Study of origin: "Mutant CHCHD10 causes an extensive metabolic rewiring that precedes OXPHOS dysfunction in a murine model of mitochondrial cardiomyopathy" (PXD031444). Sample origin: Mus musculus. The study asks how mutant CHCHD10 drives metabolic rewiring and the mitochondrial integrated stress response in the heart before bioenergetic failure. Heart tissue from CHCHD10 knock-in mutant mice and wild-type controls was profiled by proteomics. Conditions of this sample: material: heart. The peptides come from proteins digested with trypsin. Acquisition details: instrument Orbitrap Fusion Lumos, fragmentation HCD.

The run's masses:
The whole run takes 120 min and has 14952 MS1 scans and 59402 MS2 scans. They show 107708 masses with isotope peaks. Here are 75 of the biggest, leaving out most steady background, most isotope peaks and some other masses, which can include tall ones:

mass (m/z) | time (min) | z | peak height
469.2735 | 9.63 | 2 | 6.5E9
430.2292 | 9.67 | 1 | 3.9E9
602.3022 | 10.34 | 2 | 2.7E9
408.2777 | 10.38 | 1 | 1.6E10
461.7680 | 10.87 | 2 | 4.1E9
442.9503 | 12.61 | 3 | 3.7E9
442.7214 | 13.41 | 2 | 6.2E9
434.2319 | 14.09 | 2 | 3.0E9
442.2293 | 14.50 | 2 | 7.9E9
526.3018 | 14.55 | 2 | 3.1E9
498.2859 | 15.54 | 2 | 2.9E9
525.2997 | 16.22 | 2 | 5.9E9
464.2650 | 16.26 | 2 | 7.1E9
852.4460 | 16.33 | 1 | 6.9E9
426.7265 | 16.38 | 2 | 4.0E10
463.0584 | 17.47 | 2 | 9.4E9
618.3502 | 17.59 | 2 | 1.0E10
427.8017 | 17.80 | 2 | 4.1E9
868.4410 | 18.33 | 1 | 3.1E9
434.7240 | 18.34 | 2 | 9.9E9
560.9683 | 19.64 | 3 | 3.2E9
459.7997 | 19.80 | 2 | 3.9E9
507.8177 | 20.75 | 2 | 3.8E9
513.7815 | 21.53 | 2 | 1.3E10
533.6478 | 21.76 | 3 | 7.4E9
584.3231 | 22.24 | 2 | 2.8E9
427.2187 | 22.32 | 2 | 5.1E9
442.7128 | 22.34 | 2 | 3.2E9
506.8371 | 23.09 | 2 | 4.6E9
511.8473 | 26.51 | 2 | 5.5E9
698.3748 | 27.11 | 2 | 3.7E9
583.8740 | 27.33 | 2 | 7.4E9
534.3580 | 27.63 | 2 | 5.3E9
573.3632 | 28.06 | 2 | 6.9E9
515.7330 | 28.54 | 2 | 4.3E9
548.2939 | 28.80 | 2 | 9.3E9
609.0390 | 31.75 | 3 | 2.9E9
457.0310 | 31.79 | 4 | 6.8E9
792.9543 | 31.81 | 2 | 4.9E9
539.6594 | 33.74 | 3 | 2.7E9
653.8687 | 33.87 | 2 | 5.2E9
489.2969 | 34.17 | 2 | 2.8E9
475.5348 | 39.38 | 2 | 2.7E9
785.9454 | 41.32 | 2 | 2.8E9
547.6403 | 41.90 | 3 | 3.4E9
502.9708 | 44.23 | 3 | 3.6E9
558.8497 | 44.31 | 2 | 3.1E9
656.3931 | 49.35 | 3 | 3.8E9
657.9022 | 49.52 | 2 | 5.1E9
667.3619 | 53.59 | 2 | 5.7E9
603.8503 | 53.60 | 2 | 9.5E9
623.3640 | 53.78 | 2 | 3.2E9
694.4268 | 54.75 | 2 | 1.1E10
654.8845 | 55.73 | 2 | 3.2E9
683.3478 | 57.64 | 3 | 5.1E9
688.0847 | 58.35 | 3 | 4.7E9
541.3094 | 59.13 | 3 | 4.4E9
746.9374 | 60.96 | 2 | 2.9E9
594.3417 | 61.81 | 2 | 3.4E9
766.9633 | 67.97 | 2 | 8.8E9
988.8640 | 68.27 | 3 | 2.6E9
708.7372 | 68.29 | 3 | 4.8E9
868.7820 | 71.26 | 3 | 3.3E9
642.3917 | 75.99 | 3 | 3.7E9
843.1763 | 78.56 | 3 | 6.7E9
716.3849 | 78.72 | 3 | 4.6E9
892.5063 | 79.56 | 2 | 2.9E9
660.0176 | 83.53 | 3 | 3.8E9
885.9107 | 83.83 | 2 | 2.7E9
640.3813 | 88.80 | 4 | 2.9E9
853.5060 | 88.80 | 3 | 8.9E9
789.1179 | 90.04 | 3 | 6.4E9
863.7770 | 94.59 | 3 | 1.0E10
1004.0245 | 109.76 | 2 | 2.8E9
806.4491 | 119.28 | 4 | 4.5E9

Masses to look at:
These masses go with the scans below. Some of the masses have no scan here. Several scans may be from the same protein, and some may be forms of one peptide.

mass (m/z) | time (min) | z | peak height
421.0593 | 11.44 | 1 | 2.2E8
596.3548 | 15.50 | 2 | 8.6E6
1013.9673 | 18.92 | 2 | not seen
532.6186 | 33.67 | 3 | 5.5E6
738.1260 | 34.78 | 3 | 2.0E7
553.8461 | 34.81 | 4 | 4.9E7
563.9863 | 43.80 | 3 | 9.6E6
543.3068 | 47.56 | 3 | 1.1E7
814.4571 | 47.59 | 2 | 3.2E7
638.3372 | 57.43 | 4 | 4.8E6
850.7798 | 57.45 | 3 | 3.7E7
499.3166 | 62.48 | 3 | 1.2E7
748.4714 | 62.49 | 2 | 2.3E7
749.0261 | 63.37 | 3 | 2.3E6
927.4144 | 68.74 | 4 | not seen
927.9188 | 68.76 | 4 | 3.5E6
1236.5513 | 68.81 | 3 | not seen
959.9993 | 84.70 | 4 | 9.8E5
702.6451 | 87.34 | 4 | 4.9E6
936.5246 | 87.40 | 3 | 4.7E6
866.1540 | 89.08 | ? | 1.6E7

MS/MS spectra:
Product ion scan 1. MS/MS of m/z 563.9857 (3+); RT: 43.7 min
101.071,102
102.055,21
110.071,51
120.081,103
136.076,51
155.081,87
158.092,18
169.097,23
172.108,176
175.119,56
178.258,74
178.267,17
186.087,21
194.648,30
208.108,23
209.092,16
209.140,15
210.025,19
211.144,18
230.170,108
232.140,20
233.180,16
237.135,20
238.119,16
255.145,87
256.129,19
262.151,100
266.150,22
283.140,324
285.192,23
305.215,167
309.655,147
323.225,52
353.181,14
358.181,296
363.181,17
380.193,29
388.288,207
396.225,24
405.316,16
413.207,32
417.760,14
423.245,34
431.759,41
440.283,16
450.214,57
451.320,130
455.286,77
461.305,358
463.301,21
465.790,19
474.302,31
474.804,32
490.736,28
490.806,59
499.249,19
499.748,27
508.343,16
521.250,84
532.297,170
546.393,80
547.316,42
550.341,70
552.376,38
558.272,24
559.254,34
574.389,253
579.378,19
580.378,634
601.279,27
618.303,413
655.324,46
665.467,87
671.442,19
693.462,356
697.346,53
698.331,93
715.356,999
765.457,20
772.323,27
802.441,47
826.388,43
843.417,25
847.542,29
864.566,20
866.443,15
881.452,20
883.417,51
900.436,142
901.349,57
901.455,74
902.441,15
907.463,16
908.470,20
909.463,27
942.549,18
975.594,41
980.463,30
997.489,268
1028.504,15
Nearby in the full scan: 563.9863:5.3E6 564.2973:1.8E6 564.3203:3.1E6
Assignment: FK(+304.21)LPGQPPASMGR 99%
Protein: Rab GDP dissociation inhibitor beta (Gdi2, Q61598)
Peak assignments: [(101.071, "Imm-Q"), (120.081, "Imm-F"), (155.081, "internal PG"), (158.092, "y1-NH3"), (169.097, "internal PA"), (175.119, "y1"), (186.087, "internal GQ"), (211.144, "internal LP"), (232.140, "y2"), (238.119, "internal PAS-H2O"), (256.129, "internal PAS"), (266.150, "internal PPA"), (283.140, "internal PGQ"), (305.215, "whole tag"), (309.655, "y6++"), (353.181, "internal PPAS"), (358.181, "y7++"), (363.181, "y3"), (380.193, "internal PGQP"), (396.225, "internal LPGQ"), (413.207, "y8-H2O++"), (450.214, "y4"), (490.736, "y10-NH3++"), (499.249, "y10++"), (521.250, "y5"), (546.393, "internal K(+304.21)L"), (580.378, "b2"), (601.279, "y6-NH3"), (618.303, "y6"), (665.467, "a3"), (693.462, "b3"), (697.346, "y7-H2O"), (698.331, "y7-NH3"), (715.356, "y7"), (826.388, "y8-NH3"), (843.417, "y8"), (847.542, "b5"), (883.417, "y9-NH3"), (900.436, "y9"), (975.594, "b6"), (980.463, "y10-NH3"), (997.489, "y10")]

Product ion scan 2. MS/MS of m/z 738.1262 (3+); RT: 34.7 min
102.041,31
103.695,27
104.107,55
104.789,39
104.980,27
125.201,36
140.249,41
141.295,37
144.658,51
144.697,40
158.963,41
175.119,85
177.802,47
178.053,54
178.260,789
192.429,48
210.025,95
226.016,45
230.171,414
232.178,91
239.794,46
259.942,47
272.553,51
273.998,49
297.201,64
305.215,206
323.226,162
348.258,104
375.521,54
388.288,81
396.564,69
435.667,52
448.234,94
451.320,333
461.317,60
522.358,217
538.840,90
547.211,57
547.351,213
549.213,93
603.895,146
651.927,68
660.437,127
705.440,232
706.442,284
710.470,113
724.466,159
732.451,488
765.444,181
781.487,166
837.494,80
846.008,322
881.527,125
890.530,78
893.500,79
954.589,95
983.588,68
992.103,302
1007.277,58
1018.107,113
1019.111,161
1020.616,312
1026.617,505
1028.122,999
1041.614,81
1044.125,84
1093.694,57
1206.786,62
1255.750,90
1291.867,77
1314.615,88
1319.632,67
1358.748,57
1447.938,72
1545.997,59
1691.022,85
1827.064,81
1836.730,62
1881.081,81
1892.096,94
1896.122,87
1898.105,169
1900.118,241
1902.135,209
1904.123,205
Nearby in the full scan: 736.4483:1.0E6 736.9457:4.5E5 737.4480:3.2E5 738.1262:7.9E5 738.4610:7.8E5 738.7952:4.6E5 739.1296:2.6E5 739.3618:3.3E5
Assignment: (+304.21)-RK(+304.21)AELLQNEAK(+304.21) 99%
Protein: Laminin subunit beta-1 (Lamb1, P02469)
Peak assignments: [(305.215, "whole tag"), (451.320, "y1"), (461.317, "b1"), (522.358, "y2"), (538.840, "b4-NH3++"), (547.351, "b4++"), (603.895, "b5++"), (651.927, "b6-NH3++"), (660.437, "b6++"), (724.466, "b7++"), (732.451, "parent-NH3+++"), (765.444, "y4"), (781.487, "b8++"), (837.494, "b9-NH3++"), (846.008, "b9++"), (881.527, "b10++"), (893.500, "y5"), (1093.694, "b4"), (1206.786, "b5"), (1447.938, "b7"), (1691.022, "b9")]

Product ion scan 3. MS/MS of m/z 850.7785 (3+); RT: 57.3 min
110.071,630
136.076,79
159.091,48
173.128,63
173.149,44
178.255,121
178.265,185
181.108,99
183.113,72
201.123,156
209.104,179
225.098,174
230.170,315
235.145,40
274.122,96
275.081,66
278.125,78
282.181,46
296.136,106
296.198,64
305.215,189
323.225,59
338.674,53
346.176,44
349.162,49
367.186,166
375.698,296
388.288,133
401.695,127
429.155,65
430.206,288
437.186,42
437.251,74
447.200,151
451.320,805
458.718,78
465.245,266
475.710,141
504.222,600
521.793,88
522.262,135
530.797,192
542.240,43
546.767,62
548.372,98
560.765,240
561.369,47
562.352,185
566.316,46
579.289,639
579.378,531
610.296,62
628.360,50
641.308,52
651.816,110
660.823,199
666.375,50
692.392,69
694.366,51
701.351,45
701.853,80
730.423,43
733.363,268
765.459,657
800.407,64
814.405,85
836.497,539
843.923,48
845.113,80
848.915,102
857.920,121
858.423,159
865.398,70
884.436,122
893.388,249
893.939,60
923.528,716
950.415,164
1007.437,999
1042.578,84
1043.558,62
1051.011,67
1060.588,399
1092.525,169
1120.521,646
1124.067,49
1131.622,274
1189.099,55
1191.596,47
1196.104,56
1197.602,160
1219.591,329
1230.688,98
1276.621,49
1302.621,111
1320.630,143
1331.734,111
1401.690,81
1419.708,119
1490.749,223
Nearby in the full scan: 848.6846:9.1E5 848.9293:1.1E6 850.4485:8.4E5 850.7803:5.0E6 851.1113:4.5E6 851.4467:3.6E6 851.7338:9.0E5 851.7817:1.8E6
Assignment: (+304.21)-C(+57.02)GGPGC(+57.02)GGLVTVAHSAWQK(+304.21) 99%
Protein: Laminin subunit beta-1 (Lamb1, P02469)
Peak assignments: [(110.071, "Imm-H"), (159.091, "Imm-W"), (173.128, "internal VT-CO"), (181.108, "internal AH-CO"), (183.113, "internal VT-H2O"), (201.123, "internal VT"), (209.104, "internal AH"), (225.098, "internal HS"), (275.081, "internal GC(+57.02)G"), (278.125, "internal AHS-H2O"), (296.136, "internal AHS"), (305.215, "whole tag"), (429.155, "internal PGC(+57.02)GG"), (437.251, "a1"), (451.320, "y1"), (465.245, "b1"), (521.793, "y6-H2O++"), (522.262, "b2"), (530.797, "y6++"), (542.240, "internal PGC(+57.02)GGL"), (561.369, "y2-H2O"), (562.352, "y2-NH3"), (566.316, "y7++"), (579.289, "b3"), (579.378, "y2"), (666.375, "y9++"), (733.363, "b5"), (765.459, "y3"), (814.405, "b14++"), (836.497, "y4"), (848.915, "b15-H2O++"), (857.920, "b15++"), (858.423, "b15++ isotope"), (865.398, "a6"), (884.436, "b16-H2O++"), (893.388, "b6"), (923.528, "y5"), (950.415, "b7"), (1007.437, "b8"), (1042.578, "y6-H2O"), (1060.588, "y6"), (1092.525, "a9"), (1120.521, "b9"), (1131.622, "y7"), (1191.596, "a10"), (1219.591, "b10"), (1230.688, "y8"), (1302.621, "b11-H2O"), (1320.630, "b11"), (1331.734, "y9"), (1401.690, "b12-H2O"), (1419.708, "b12"), (1490.749, "b13")]

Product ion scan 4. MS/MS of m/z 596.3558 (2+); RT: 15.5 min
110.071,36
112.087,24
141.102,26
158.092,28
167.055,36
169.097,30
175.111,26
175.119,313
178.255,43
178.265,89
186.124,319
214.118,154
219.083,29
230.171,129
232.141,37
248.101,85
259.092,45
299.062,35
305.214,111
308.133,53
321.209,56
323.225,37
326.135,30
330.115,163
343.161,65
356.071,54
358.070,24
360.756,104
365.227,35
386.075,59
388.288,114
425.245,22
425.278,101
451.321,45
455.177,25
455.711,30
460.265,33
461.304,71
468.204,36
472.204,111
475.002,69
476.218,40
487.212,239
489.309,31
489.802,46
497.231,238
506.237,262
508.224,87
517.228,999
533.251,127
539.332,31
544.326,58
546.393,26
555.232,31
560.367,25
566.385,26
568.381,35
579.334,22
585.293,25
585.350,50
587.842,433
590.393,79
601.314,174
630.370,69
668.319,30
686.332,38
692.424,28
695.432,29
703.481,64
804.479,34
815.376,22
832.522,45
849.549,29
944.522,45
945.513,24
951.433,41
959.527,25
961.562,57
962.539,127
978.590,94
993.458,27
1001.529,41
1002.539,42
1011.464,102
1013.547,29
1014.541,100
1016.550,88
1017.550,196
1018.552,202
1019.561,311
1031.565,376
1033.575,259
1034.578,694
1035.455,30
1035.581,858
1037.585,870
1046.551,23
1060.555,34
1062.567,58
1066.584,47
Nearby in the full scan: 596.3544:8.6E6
Assignment: NVEELK(+304.21)R 80% / another sequence or form 20%
Protein: Laminin subunit beta-1 (Lamb1, P02469), if the peptide is right
Peak assignments: [(112.087, "Imm-R-NH3"), (158.092, "y1-NH3"), (175.119, "y1"), (186.124, "a2"), (214.118, "b2"), (305.214, "whole tag"), (326.135, "b3-NH3"), (343.161, "b3"), (425.278, "y4++"), (455.177, "b4-NH3"), (472.204, "b4"), (489.802, "y5++"), (539.332, "y6++"), (585.293, "b5"), (587.842, "parent-NH3++"), (590.393, "y2-NH3"), (703.481, "y3-NH3"), (832.522, "y4-NH3"), (849.549, "y4"), (961.562, "y5-NH3"), (978.590, "y5")]

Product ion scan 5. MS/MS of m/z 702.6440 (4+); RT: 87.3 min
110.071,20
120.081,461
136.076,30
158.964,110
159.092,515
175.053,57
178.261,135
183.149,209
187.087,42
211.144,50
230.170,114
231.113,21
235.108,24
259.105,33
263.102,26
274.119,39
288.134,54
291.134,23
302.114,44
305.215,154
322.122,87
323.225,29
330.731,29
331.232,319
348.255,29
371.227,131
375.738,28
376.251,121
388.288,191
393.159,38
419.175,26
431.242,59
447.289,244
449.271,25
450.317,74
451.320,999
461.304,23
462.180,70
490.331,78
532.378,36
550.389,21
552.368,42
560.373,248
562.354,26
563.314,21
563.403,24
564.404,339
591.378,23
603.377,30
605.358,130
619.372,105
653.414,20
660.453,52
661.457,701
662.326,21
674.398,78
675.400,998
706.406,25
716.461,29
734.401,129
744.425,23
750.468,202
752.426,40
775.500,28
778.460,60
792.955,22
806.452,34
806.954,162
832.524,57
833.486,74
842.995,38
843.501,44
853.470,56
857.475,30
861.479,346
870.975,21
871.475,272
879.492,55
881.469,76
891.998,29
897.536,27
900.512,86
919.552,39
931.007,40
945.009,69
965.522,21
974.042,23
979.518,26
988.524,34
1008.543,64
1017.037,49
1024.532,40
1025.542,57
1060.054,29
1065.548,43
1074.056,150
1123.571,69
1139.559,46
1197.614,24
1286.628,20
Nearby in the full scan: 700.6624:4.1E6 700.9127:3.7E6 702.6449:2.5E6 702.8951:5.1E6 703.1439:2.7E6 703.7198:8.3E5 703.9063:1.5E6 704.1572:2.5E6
Assignment: (+304.21)-AAIDWFDGK(+304.21)EFSGNPIK(+304.21) 99%
Protein: RNA-binding protein FUS (Fus, P56959)
Peak assignments: [(120.081, "Imm-F"), (159.092, "Imm-W"), (183.149, "internal PI-CO"), (211.144, "internal PI"), (235.108, "internal FS"), (259.105, "internal SGN"), (263.102, "internal FD"), (274.119, "internal DW-CO"), (302.114, "internal DW"), (305.215, "whole tag"), (331.232, "y3++"), (348.255, "a1"), (376.251, "b1"), (447.289, "b2"), (451.320, "y1"), (490.331, "internal GK(+304.21)"), (532.378, "a3"), (560.373, "b3"), (562.354, "internal K(+304.21)E"), (564.404, "y2"), (605.358, "internal DGK(+304.21)"), (619.372, "internal GK(+304.21)E"), (661.457, "y3"), (675.400, "b4"), (734.401, "internal DGK(+304.21)E"), (752.426, "internal FDGK(+304.21)"), (775.500, "y4"), (806.954, "b9++"), (832.524, "y5"), (833.486, "a5"), (842.995, "y10++"), (843.501, "y10++ isotope"), (861.479, "b5"), (871.475, "b10++"), (891.998, "y11-NH3++"), (900.512, "y11++"), (919.552, "y6"), (945.009, "b11++"), (974.042, "y12++"), (979.518, "b12-H2O++"), (988.524, "b12++"), (1008.543, "b6"), (1017.037, "b13++"), (1065.548, "b14-NH3++"), (1074.056, "b14++"), (1123.571, "b7")]

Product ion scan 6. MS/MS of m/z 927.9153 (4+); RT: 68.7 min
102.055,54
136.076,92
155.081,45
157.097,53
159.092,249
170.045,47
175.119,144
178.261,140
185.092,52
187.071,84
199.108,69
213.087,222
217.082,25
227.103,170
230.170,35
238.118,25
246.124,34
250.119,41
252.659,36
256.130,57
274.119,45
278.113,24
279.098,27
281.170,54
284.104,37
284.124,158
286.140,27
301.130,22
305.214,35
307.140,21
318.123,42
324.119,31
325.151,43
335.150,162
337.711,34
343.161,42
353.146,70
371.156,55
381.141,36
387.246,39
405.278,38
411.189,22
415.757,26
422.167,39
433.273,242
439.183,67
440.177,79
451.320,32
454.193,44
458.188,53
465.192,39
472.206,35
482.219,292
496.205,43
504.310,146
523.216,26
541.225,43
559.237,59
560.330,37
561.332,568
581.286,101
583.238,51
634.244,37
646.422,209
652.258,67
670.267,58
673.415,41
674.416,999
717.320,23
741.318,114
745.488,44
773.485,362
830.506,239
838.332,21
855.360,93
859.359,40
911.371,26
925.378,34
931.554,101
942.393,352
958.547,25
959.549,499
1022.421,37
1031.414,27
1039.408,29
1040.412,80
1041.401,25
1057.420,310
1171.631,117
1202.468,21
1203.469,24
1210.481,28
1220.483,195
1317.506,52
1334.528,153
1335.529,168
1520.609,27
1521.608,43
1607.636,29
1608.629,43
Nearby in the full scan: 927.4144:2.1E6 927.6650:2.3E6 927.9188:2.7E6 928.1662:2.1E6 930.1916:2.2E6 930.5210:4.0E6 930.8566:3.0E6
Assignment: (+304.21)-QAGLVGEPDPEGSSPGTSESWNYDSNC(+57.02)VFC(+57.02)R at M+2 90% / (+304.21)-QAGLVGEPDPEGSSPGTSESWN(+0.98)YDSNC(+57.02)VFC(+57.02)R at M+1 10%
Deamidation and a 13C precursor both add about 1 Da.
Protein: Adenosine 5'-monophosphoramidase HINT3 (Hint3, Q9CPS6)
Peak assignments for the first candidate: [(102.055, "Imm-E"), (136.076, "Imm-Y"), (155.081, "internal PG"), (157.097, "internal VG"), (159.092, "Imm-W"), (175.119, "y1"), (185.092, "internal SP"), (187.071, "internal GE"), (199.108, "internal EP-CO"), (213.087, "internal PD"), (217.082, "internal SE"), (227.103, "internal EP"), (238.118, "internal PGT-H2O"), (246.124, "internal SW-CO"), (250.119, "internal NY-CO"), (256.130, "internal PGT"), (274.119, "internal SW"), (278.113, "internal NY"), (279.098, "internal YD"), (284.124, "internal GEP"), (286.140, "internal VGE"), (301.130, "internal WN"), (305.214, "whole tag"), (318.123, "y2-NH3"), (335.150, "y2"), (343.161, "internal SPGT"), (371.156, "internal PEGS"), (405.278, "a1"), (433.273, "b1"), (439.183, "internal EPDP"), (458.188, "internal PEGSS"), (465.192, "y3-NH3"), (472.206, "internal PGTSE"), (482.219, "y3"), (496.205, "internal PDPEG"), (504.310, "b2"), (559.237, "internal PGTSES"), (561.332, "b3"), (581.286, "y4"), (583.238, "internal PDPEGS"), (646.422, "a4"), (674.416, "b4"), (741.318, "y5"), (745.488, "a5"), (773.485, "b5"), (830.506, "b6"), (838.332, "y6-NH3"), (855.360, "y6"), (931.554, "a7"), (942.393, "y7"), (959.549, "b7"), (1031.414, "y17-NH3++"), (1039.408, "y8-H2O"), (1040.412, "y8-H2O isotope"), (1057.420, "y8"), (1171.631, "b9"), (1202.468, "y9-H2O"), (1203.469, "y9-H2O isotope"), (1220.483, "y9"), (1317.506, "y10-NH3"), (1334.528, "y10"), (1335.529, "y10 isotope"), (1520.609, "y11"), (1521.608, "y11 isotope"), (1607.636, "y12"), (1608.629, "y12 isotope")]

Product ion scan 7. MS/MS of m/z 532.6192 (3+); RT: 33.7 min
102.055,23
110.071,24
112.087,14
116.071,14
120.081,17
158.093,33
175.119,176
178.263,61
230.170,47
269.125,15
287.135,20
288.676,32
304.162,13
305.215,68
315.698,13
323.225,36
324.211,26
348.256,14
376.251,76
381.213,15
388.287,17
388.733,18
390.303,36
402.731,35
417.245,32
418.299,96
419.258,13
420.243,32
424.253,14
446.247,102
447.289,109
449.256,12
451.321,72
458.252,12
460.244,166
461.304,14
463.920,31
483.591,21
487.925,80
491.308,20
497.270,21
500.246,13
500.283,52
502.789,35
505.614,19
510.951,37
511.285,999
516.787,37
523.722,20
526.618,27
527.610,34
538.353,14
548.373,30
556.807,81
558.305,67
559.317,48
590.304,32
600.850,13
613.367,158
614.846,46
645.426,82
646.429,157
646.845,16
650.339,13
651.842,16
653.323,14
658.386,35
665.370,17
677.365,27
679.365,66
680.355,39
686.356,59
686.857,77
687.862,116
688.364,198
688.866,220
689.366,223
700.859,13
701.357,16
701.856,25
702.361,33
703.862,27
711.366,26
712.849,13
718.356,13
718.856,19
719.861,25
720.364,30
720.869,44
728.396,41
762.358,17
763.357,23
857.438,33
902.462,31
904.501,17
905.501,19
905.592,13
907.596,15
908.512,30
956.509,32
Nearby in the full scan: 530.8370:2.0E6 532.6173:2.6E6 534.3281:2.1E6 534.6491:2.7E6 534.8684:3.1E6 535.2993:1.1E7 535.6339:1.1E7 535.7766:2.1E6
Assignment: (+304.21)-DRVEDLM(+15.99)LER 99%
Protein: Laminin subunit beta-1 (Lamb1, P02469)
Peak assignments: [(102.055, "Imm-E"), (112.087, "Imm-R-NH3"), (158.093, "y1-NH3"), (175.119, "y1"), (287.135, "y2-NH3"), (288.676, "b2++"), (304.162, "y2"), (305.215, "whole tag"), (402.731, "b4++"), (417.245, "y3"), (420.243, "b1"), (460.244, "b5++"), (500.283, "y4-CH4SO"), (511.285, "parent-CH4SO+++"), (516.787, "b6++"), (526.618, "parent-H2O+++"), (559.317, "b2-NH3"), (590.304, "b7++"), (613.367, "y5-CH4SO"), (646.845, "b8++"), (658.386, "b3-NH3"), (677.365, "y5"), (702.361, "b9-H2O++"), (711.366, "b9++"), (728.396, "y6-CH4SO"), (857.438, "y7-CH4SO"), (902.462, "b5-NH3"), (956.509, "y8-CH4SO")]

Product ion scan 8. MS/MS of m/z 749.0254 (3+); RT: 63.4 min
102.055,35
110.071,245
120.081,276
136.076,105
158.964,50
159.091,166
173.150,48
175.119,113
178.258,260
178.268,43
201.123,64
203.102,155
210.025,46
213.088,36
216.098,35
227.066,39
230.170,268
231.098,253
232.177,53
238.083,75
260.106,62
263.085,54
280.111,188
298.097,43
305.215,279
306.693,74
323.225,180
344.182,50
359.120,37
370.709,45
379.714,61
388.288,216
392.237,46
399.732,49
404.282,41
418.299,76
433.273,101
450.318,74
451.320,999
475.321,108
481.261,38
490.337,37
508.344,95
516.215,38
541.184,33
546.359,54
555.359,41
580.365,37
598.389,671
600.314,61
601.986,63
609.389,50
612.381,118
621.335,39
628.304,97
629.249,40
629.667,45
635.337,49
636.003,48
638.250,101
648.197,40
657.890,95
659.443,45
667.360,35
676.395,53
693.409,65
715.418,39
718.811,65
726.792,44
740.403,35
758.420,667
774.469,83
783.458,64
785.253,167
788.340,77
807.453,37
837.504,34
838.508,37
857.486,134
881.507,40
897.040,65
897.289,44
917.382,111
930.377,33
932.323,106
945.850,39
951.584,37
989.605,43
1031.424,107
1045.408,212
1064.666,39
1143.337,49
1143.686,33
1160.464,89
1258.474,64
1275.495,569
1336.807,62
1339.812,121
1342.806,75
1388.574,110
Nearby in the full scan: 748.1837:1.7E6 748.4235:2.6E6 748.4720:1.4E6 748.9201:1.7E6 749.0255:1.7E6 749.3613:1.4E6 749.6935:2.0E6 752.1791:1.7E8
Assignment: TELFHC(+57.02)ENEDLVC(+57.02)FK(+304.21) 99%
Protein: Adenosine 5'-monophosphoramidase HINT3 (Hint3, Q9CPS6)
Peak assignments: [(102.055, "Imm-E"), (110.071, "Imm-H"), (120.081, "Imm-F"), (203.102, "a2"), (213.088, "b2-H2O"), (231.098, "b2"), (260.106, "internal VC(+57.02)"), (298.097, "internal HC(+57.02)"), (305.215, "whole tag"), (344.182, "b3"), (359.120, "internal NED"), (379.714, "y3++"), (451.320, "y1"), (516.215, "b8++"), (541.184, "internal HC(+57.02)EN"), (598.389, "y2"), (600.314, "a5"), (628.304, "b5"), (629.249, "b10-H2O++"), (638.250, "b10++"), (740.403, "y3-H2O"), (758.420, "y3"), (788.340, "b6"), (857.486, "y4"), (917.382, "b7"), (1031.424, "b8"), (1160.464, "b9"), (1258.474, "b10-NH3"), (1275.495, "b10"), (1388.574, "b11")]

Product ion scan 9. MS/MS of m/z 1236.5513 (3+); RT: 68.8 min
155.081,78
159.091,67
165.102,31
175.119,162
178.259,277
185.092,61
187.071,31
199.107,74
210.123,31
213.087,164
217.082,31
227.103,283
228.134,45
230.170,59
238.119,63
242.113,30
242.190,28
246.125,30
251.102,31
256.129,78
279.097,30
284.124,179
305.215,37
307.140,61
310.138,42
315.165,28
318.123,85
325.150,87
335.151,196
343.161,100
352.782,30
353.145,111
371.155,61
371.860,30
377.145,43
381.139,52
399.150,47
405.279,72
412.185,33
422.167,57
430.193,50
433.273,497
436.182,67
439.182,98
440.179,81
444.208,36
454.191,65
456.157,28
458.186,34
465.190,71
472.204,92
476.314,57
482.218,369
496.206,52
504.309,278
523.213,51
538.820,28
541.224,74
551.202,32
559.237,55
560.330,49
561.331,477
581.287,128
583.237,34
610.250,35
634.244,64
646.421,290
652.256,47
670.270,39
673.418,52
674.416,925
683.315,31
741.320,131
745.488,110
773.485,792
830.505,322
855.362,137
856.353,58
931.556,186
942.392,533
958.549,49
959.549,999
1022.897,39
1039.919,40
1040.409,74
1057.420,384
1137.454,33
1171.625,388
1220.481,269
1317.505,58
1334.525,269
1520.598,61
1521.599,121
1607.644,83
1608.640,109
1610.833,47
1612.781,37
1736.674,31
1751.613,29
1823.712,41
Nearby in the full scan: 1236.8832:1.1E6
Assignment: (+304.21)-QAGLVGEPDPEGSSPGTSESWNYDSNC(+57.02)VFC(+57.02)R at M+1 99%
Protein: Adenosine 5'-monophosphoramidase HINT3 (Hint3, Q9CPS6)
Peak assignments: [(155.081, "internal PG"), (159.091, "Imm-W"), (175.119, "y1"), (185.092, "internal SP"), (187.071, "internal GE"), (199.107, "internal EP-CO"), (213.087, "internal PD"), (217.082, "internal SE"), (227.103, "internal EP"), (238.119, "internal PGT-H2O"), (242.113, "internal SPG"), (251.102, "internal YD-CO"), (256.129, "internal PGT"), (279.097, "internal YD"), (284.124, "internal GEP"), (305.215, "whole tag"), (310.138, "internal PDP"), (318.123, "y2-NH3"), (335.151, "y2"), (343.161, "internal SPGT"), (371.155, "internal PEGS"), (399.150, "internal GEPD"), (405.279, "a1"), (433.273, "b1"), (439.182, "internal EPDP"), (458.186, "internal PEGSS"), (465.190, "y3-NH3"), (472.204, "internal PGTSE"), (476.314, "a2"), (482.218, "y3"), (496.206, "internal PDPEG"), (504.309, "b2"), (559.237, "internal PGTSES"), (561.331, "b3"), (581.287, "y4"), (583.237, "internal PDPEGS"), (646.421, "a4"), (674.416, "b4"), (741.320, "y5"), (745.488, "a5"), (773.485, "b5"), (830.505, "b6"), (855.362, "y6"), (931.556, "a7"), (942.392, "y7"), (959.549, "b7"), (1039.919, "y17++"), (1057.420, "y8"), (1171.625, "b9"), (1220.481, "y9"), (1317.505, "y10-NH3"), (1334.525, "y10"), (1520.598, "y11"), (1521.599, "y11 isotope"), (1607.644, "y12"), (1608.640, "y12 isotope"), (1736.674, "y13"), (1823.712, "y14")]

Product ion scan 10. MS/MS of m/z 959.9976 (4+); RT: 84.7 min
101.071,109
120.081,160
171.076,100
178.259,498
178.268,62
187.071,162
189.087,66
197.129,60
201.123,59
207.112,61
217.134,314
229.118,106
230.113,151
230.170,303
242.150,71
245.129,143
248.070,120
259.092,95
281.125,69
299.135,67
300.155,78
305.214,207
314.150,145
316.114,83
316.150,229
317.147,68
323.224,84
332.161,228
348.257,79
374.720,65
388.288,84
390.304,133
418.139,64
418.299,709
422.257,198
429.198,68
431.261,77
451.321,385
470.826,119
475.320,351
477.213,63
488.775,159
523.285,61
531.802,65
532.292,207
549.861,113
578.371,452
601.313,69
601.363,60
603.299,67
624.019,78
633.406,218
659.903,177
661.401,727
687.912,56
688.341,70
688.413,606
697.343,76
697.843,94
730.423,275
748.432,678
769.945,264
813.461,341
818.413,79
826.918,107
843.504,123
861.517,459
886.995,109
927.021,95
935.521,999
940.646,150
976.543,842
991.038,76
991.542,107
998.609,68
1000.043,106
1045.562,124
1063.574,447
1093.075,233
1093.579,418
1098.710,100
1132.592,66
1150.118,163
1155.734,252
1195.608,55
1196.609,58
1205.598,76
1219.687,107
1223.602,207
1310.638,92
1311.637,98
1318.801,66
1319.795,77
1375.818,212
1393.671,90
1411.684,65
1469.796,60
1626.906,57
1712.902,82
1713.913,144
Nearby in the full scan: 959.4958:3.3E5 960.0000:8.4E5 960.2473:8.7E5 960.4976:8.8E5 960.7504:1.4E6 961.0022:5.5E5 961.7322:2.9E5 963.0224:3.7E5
Assignment: (+304.21)-IGWSLDSC(+57.02)STQLGEEPFSYGYGGTGK(+304.21)K(+304.21) 99%
Protein: Heterogeneous nuclear ribonucleoprotein U-like protein 1 (Hnrnpul1, Q8VDM6)
Peak assignments: [(101.071, "Imm-Q"), (120.081, "Imm-F"), (171.076, "internal ST-H2O"), (187.071, "internal GE"), (189.087, "internal ST"), (201.123, "internal SL"), (217.134, "internal PF-CO"), (229.118, "internal LD"), (230.113, "internal TQ"), (242.150, "internal QL"), (245.129, "internal PF"), (248.070, "internal SC(+57.02)"), (259.092, "internal EE"), (299.135, "internal STQ-H2O"), (300.155, "internal LGE"), (305.214, "whole tag"), (314.150, "internal PFS-H2O"), (316.114, "internal GEE"), (316.150, "internal SLD"), (317.147, "internal STQ"), (332.161, "internal PFS"), (390.304, "a1"), (418.299, "b1"), (429.198, "internal LGEE"), (451.321, "y1"), (470.826, "y3++"), (475.320, "b2"), (549.861, "y5++"), (578.371, "y6++"), (624.019, "y12+++"), (633.406, "a3"), (659.903, "y7++"), (661.401, "b3"), (688.413, "y8++"), (730.423, "b4-H2O"), (748.432, "b4"), (769.945, "y9++"), (813.461, "y10++"), (843.504, "b5-H2O"), (861.517, "b5"), (886.995, "y11++"), (935.521, "y12++"), (940.646, "y3"), (976.543, "b6"), (991.038, "y13-H2O++"), (991.542, "y13-H2O++ isotope"), (1000.043, "y13++"), (1045.562, "b7-H2O"), (1063.574, "b7"), (1093.075, "y15++"), (1093.579, "y15++ isotope"), (1098.710, "y5"), (1155.734, "y6"), (1195.608, "a8"), (1196.609, "a8 isotope"), (1205.598, "b8-H2O"), (1223.602, "b8"), (1310.638, "b9"), (1311.637, "b9 isotope"), (1318.801, "y7"), (1319.795, "y7 isotope"), (1375.818, "y8"), (1393.671, "b10-H2O"), (1411.684, "b10")]

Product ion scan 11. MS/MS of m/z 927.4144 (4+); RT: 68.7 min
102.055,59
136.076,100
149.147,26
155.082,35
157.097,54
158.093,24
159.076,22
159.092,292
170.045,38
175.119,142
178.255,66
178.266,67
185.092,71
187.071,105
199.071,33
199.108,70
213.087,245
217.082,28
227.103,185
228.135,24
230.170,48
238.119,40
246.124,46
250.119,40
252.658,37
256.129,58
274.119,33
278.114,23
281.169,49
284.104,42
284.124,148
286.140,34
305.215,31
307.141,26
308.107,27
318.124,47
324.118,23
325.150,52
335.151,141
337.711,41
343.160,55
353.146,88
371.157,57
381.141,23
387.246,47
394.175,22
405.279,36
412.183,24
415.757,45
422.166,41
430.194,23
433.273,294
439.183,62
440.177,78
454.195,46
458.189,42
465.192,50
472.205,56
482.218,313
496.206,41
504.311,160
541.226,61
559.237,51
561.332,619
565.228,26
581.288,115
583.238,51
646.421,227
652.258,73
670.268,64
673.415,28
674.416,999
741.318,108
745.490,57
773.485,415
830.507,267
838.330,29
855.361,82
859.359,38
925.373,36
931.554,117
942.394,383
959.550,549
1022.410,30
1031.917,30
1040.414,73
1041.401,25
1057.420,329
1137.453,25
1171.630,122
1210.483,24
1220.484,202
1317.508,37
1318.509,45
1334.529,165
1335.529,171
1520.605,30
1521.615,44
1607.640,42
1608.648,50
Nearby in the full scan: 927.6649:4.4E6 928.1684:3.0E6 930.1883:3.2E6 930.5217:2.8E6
Assignment: (+304.21)-QAGLVGEPDPEGSSPGTSESWNYDSNC(+57.02)VFC(+57.02)R 99%
Protein: Adenosine 5'-monophosphoramidase HINT3 (Hint3, Q9CPS6)
Peak assignments: [(102.055, "Imm-E"), (136.076, "Imm-Y"), (155.082, "internal PG"), (157.097, "internal VG"), (158.093, "y1-NH3"), (159.076, "internal GT"), (159.092, "Imm-W"), (175.119, "y1"), (185.092, "internal SP"), (187.071, "internal GE"), (199.071, "internal SE-H2O"), (199.108, "internal EP-CO"), (213.087, "internal PD"), (217.082, "internal SE"), (227.103, "internal EP"), (238.119, "internal PGT-H2O"), (246.124, "internal SW-CO"), (250.119, "internal NY-CO"), (256.129, "internal PGT"), (274.119, "internal SW"), (278.114, "internal NY"), (284.124, "internal GEP"), (286.140, "internal VGE"), (305.215, "whole tag"), (308.107, "internal FC(+57.02)"), (318.124, "y2-NH3"), (335.151, "y2"), (343.160, "internal SPGT"), (371.157, "internal PEGS"), (405.279, "a1"), (433.273, "b1"), (439.183, "internal EPDP"), (458.189, "internal PEGSS"), (465.192, "y3-NH3"), (472.205, "internal PGTSE"), (482.218, "y3"), (496.206, "internal PDPEG"), (504.311, "b2"), (559.237, "internal PGTSES"), (561.332, "b3"), (581.288, "y4"), (583.238, "internal PDPEGS"), (646.421, "a4"), (674.416, "b4"), (741.318, "y5"), (745.490, "a5"), (773.485, "b5"), (830.507, "b6"), (838.330, "y6-NH3"), (855.361, "y6"), (925.373, "y7-NH3"), (931.554, "a7"), (942.394, "y7"), (959.550, "b7"), (1057.420, "y8"), (1171.630, "b9"), (1220.484, "y9"), (1317.508, "y10-NH3"), (1318.509, "y10-NH3 isotope"), (1334.529, "y10"), (1335.529, "y10 isotope"), (1520.605, "y11"), (1521.615, "y11 isotope"), (1607.640, "y12"), (1608.648, "y12 isotope")]

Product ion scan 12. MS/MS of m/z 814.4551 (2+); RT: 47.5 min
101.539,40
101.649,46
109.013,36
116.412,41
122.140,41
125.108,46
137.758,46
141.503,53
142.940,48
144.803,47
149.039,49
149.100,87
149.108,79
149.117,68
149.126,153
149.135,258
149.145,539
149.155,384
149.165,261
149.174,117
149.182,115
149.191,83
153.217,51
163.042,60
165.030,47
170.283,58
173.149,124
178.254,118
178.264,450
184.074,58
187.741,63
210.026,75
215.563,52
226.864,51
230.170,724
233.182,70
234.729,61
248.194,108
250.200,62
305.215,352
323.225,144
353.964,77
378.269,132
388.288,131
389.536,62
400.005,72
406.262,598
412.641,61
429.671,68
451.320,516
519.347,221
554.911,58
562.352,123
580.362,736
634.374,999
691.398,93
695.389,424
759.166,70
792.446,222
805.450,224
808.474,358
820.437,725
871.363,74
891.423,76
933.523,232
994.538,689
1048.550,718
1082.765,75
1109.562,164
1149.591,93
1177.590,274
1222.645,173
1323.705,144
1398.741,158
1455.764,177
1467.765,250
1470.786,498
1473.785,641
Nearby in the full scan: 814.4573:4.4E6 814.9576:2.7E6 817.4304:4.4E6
Assignment: (+304.21)-TLDGELDEK(+304.21) 99%
Protein: Laminin subunit beta-1 (Lamb1, P02469)
Peak assignments: [(305.215, "whole tag"), (378.269, "a1"), (406.262, "b1"), (451.320, "y1"), (519.347, "b2"), (562.352, "y2-H2O"), (580.362, "y2"), (634.374, "b3"), (691.398, "b4"), (695.389, "y3"), (792.446, "a5"), (805.450, "parent-H2O++"), (808.474, "y4"), (820.437, "b5"), (933.523, "b6"), (994.538, "y6"), (1048.550, "b7"), (1109.562, "y7"), (1149.591, "a8"), (1177.590, "b8"), (1222.645, "y8")]

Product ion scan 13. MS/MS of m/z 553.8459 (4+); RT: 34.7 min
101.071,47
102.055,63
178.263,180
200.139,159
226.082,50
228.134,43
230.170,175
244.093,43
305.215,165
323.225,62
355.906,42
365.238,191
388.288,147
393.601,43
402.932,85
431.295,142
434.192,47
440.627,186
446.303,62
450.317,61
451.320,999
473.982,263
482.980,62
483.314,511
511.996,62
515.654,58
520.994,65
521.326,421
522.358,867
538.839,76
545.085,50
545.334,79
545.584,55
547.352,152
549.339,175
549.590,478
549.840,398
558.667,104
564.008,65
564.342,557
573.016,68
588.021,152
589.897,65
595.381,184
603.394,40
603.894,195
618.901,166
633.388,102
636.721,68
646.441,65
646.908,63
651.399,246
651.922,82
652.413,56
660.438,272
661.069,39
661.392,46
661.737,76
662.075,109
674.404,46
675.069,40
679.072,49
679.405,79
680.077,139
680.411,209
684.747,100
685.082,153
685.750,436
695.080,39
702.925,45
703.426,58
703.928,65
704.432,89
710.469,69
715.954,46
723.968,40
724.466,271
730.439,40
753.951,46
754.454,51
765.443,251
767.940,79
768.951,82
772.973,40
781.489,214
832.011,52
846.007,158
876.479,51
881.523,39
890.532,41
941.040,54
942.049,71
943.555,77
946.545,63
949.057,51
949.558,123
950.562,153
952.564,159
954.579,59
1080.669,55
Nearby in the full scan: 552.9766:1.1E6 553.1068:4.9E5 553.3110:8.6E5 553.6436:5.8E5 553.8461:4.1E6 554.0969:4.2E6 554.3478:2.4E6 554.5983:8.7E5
Same neutral mass as scan 2, in a different charge state and at about the same time. Recurring here: that scan's b6++, b7++, b8++, b9++, b10++, y1, y2 and y4.
Assignment: (+304.21)-RK(+304.21)AELLQNEAK(+304.21) 99%
Protein: Laminin subunit beta-1 (Lamb1, P02469)
Peak assignments: [(101.071, "Imm-Q"), (102.055, "Imm-E"), (226.082, "internal NE-H2O"), (244.093, "internal NE"), (305.215, "whole tag"), (365.238, "b4+++"), (402.932, "b5+++"), (440.627, "b6+++"), (451.320, "y1"), (483.314, "b7+++"), (521.326, "b8+++"), (522.358, "y2"), (538.839, "b4-NH3++"), (547.352, "b4++"), (549.339, "parent-H2O++++"), (549.590, "parent-NH3++++"), (549.840, "parent-NH3++++ isotope"), (564.342, "b9+++"), (588.021, "b10+++"), (595.381, "b5-NH3++"), (603.894, "b5++"), (633.388, "y3-H2O"), (651.399, "y3"), (651.922, "b6-NH3++"), (660.438, "b6++"), (715.954, "b7-NH3++"), (724.466, "b7++"), (765.443, "y4"), (772.973, "b8-NH3++"), (781.489, "b8++"), (846.007, "b9++"), (876.479, "y5-NH3"), (881.523, "b10++")]

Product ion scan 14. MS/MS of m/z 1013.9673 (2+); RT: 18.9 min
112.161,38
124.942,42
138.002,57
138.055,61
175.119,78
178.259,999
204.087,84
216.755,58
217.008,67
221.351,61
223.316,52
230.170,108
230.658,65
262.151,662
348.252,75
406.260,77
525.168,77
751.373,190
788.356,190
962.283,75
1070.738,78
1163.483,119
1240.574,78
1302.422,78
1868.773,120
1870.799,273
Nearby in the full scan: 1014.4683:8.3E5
Assignment: (+304.21)-TC(+57.02)GQIC(+57.02)SGAPGEQDSR 90%
Protein: EMILIN-1 (Emilin1, Q99K41)
Peak assignments: [(175.119, "y1"), (262.151, "y2"), (406.260, "b1"), (751.373, "b4"), (788.356, "y7"), (1163.483, "y11")]

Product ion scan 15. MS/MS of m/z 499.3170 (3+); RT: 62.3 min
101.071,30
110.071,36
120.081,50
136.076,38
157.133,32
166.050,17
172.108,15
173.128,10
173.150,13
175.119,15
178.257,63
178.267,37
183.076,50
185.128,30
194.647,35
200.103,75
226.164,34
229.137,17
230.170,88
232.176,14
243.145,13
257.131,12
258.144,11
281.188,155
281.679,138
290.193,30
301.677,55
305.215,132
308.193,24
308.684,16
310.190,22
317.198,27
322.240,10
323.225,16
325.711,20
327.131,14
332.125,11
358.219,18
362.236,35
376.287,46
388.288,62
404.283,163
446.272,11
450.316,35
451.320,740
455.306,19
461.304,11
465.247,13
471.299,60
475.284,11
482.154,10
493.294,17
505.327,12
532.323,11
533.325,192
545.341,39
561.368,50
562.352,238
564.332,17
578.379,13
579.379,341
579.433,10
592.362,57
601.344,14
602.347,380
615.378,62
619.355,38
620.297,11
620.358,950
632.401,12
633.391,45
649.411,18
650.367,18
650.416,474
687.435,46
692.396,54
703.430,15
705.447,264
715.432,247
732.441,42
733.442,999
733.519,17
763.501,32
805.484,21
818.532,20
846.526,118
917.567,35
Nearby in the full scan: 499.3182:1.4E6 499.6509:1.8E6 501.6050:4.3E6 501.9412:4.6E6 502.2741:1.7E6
Assignment: (+304.21)-VESLIAQK(+304.21) 99%
Protein: Laminin subunit beta-1 (Lamb1, P02469)
Peak assignments: [(101.071, "Imm-Q"), (157.133, "internal IA-CO"), (172.108, "internal AQ-CO"), (185.128, "internal IA"), (200.103, "internal AQ"), (226.164, "y1++"), (281.679, "y2-NH3++"), (290.193, "y2++"), (305.215, "whole tag"), (317.198, "y3-NH3++"), (325.711, "y3++"), (376.287, "a1"), (404.283, "b1"), (451.320, "y1"), (505.327, "a2"), (533.325, "b2"), (561.368, "y2-H2O"), (562.352, "y2-NH3"), (579.379, "y2"), (592.362, "a3"), (602.347, "b3-H2O"), (620.358, "b3"), (632.401, "y3-H2O"), (633.391, "y3-NH3"), (650.416, "y3"), (705.447, "a4"), (715.432, "b4-H2O"), (733.442, "b4"), (763.501, "y4"), (818.532, "a5"), (846.526, "b5"), (917.567, "b6")]

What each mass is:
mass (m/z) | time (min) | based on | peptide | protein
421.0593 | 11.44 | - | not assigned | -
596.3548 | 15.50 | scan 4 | NVEELK(+304.21)R (uncertain) | Lamb1, if the peptide is right
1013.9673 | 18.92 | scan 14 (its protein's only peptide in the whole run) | (+304.21)-TC(+57.02)GQIC(+57.02)SGAPGEQDSR | Emilin1 (rests on one peptide)
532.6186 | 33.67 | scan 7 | (+304.21)-DRVEDLM(+15.99)LER | Lamb1
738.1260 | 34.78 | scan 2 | (+304.21)-RK(+304.21)AELLQNEAK(+304.21) | Lamb1
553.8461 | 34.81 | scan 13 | (+304.21)-RK(+304.21)AELLQNEAK(+304.21) | Lamb1
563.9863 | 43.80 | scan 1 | FK(+304.21)LPGQPPASMGR | Gdi2
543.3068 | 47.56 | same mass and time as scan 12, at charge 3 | (+304.21)-TLDGELDEK(+304.21) | Lamb1
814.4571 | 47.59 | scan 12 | (+304.21)-TLDGELDEK(+304.21) | Lamb1
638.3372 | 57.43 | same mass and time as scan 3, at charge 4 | (+304.21)-C(+57.02)GGPGC(+57.02)GGLVTVAHSAWQK(+304.21) | Lamb1
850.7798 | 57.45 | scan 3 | (+304.21)-C(+57.02)GGPGC(+57.02)GGLVTVAHSAWQK(+304.21) | Lamb1
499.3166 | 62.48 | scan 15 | (+304.21)-VESLIAQK(+304.21) | Lamb1
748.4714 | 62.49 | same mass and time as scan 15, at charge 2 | (+304.21)-VESLIAQK(+304.21) | Lamb1
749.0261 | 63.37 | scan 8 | TELFHC(+57.02)ENEDLVC(+57.02)FK(+304.21) | Hint3
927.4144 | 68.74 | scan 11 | (+304.21)-QAGLVGEPDPEGSSPGTSESWNYDSNC(+57.02)VFC(+57.02)R | Hint3
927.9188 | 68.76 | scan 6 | (+304.21)-QAGLVGEPDPEGSSPGTSESWNYDSNC(+57.02)VFC(+57.02)R at M+2 | Hint3
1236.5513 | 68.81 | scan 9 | (+304.21)-QAGLVGEPDPEGSSPGTSESWNYDSNC(+57.02)VFC(+57.02)R at M+1 | Hint3
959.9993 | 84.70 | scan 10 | (+304.21)-IGWSLDSC(+57.02)STQLGEEPFSYGYGGTGK(+304.21)K(+304.21) | Hnrnpul1
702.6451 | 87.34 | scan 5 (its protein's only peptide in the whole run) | (+304.21)-AAIDWFDGK(+304.21)EFSGNPIK(+304.21) | Fus (rests on one peptide)
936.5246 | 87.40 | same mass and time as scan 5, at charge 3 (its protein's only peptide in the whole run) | (+304.21)-AAIDWFDGK(+304.21)EFSGNPIK(+304.21) | Fus (rests on one peptide)
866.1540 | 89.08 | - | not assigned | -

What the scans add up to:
- Scans 2, 3, 7, 12, 13 and 15: 5 peptides of Laminin subunit beta-1 (Lamb1, P02469). These scans cover residues 1354-1363, 1425-1443, 1689-1697, 1701-1708 and 1717-1727 of its 1786 residues. Scan 4 may belong here too.
- Scans 6, 8, 9 and 11: 2 peptides of Adenosine 5'-monophosphoramidase HINT3 (Hint3, Q9CPS6). These scans cover residues 5-35 and 44-58 of its 165 residues.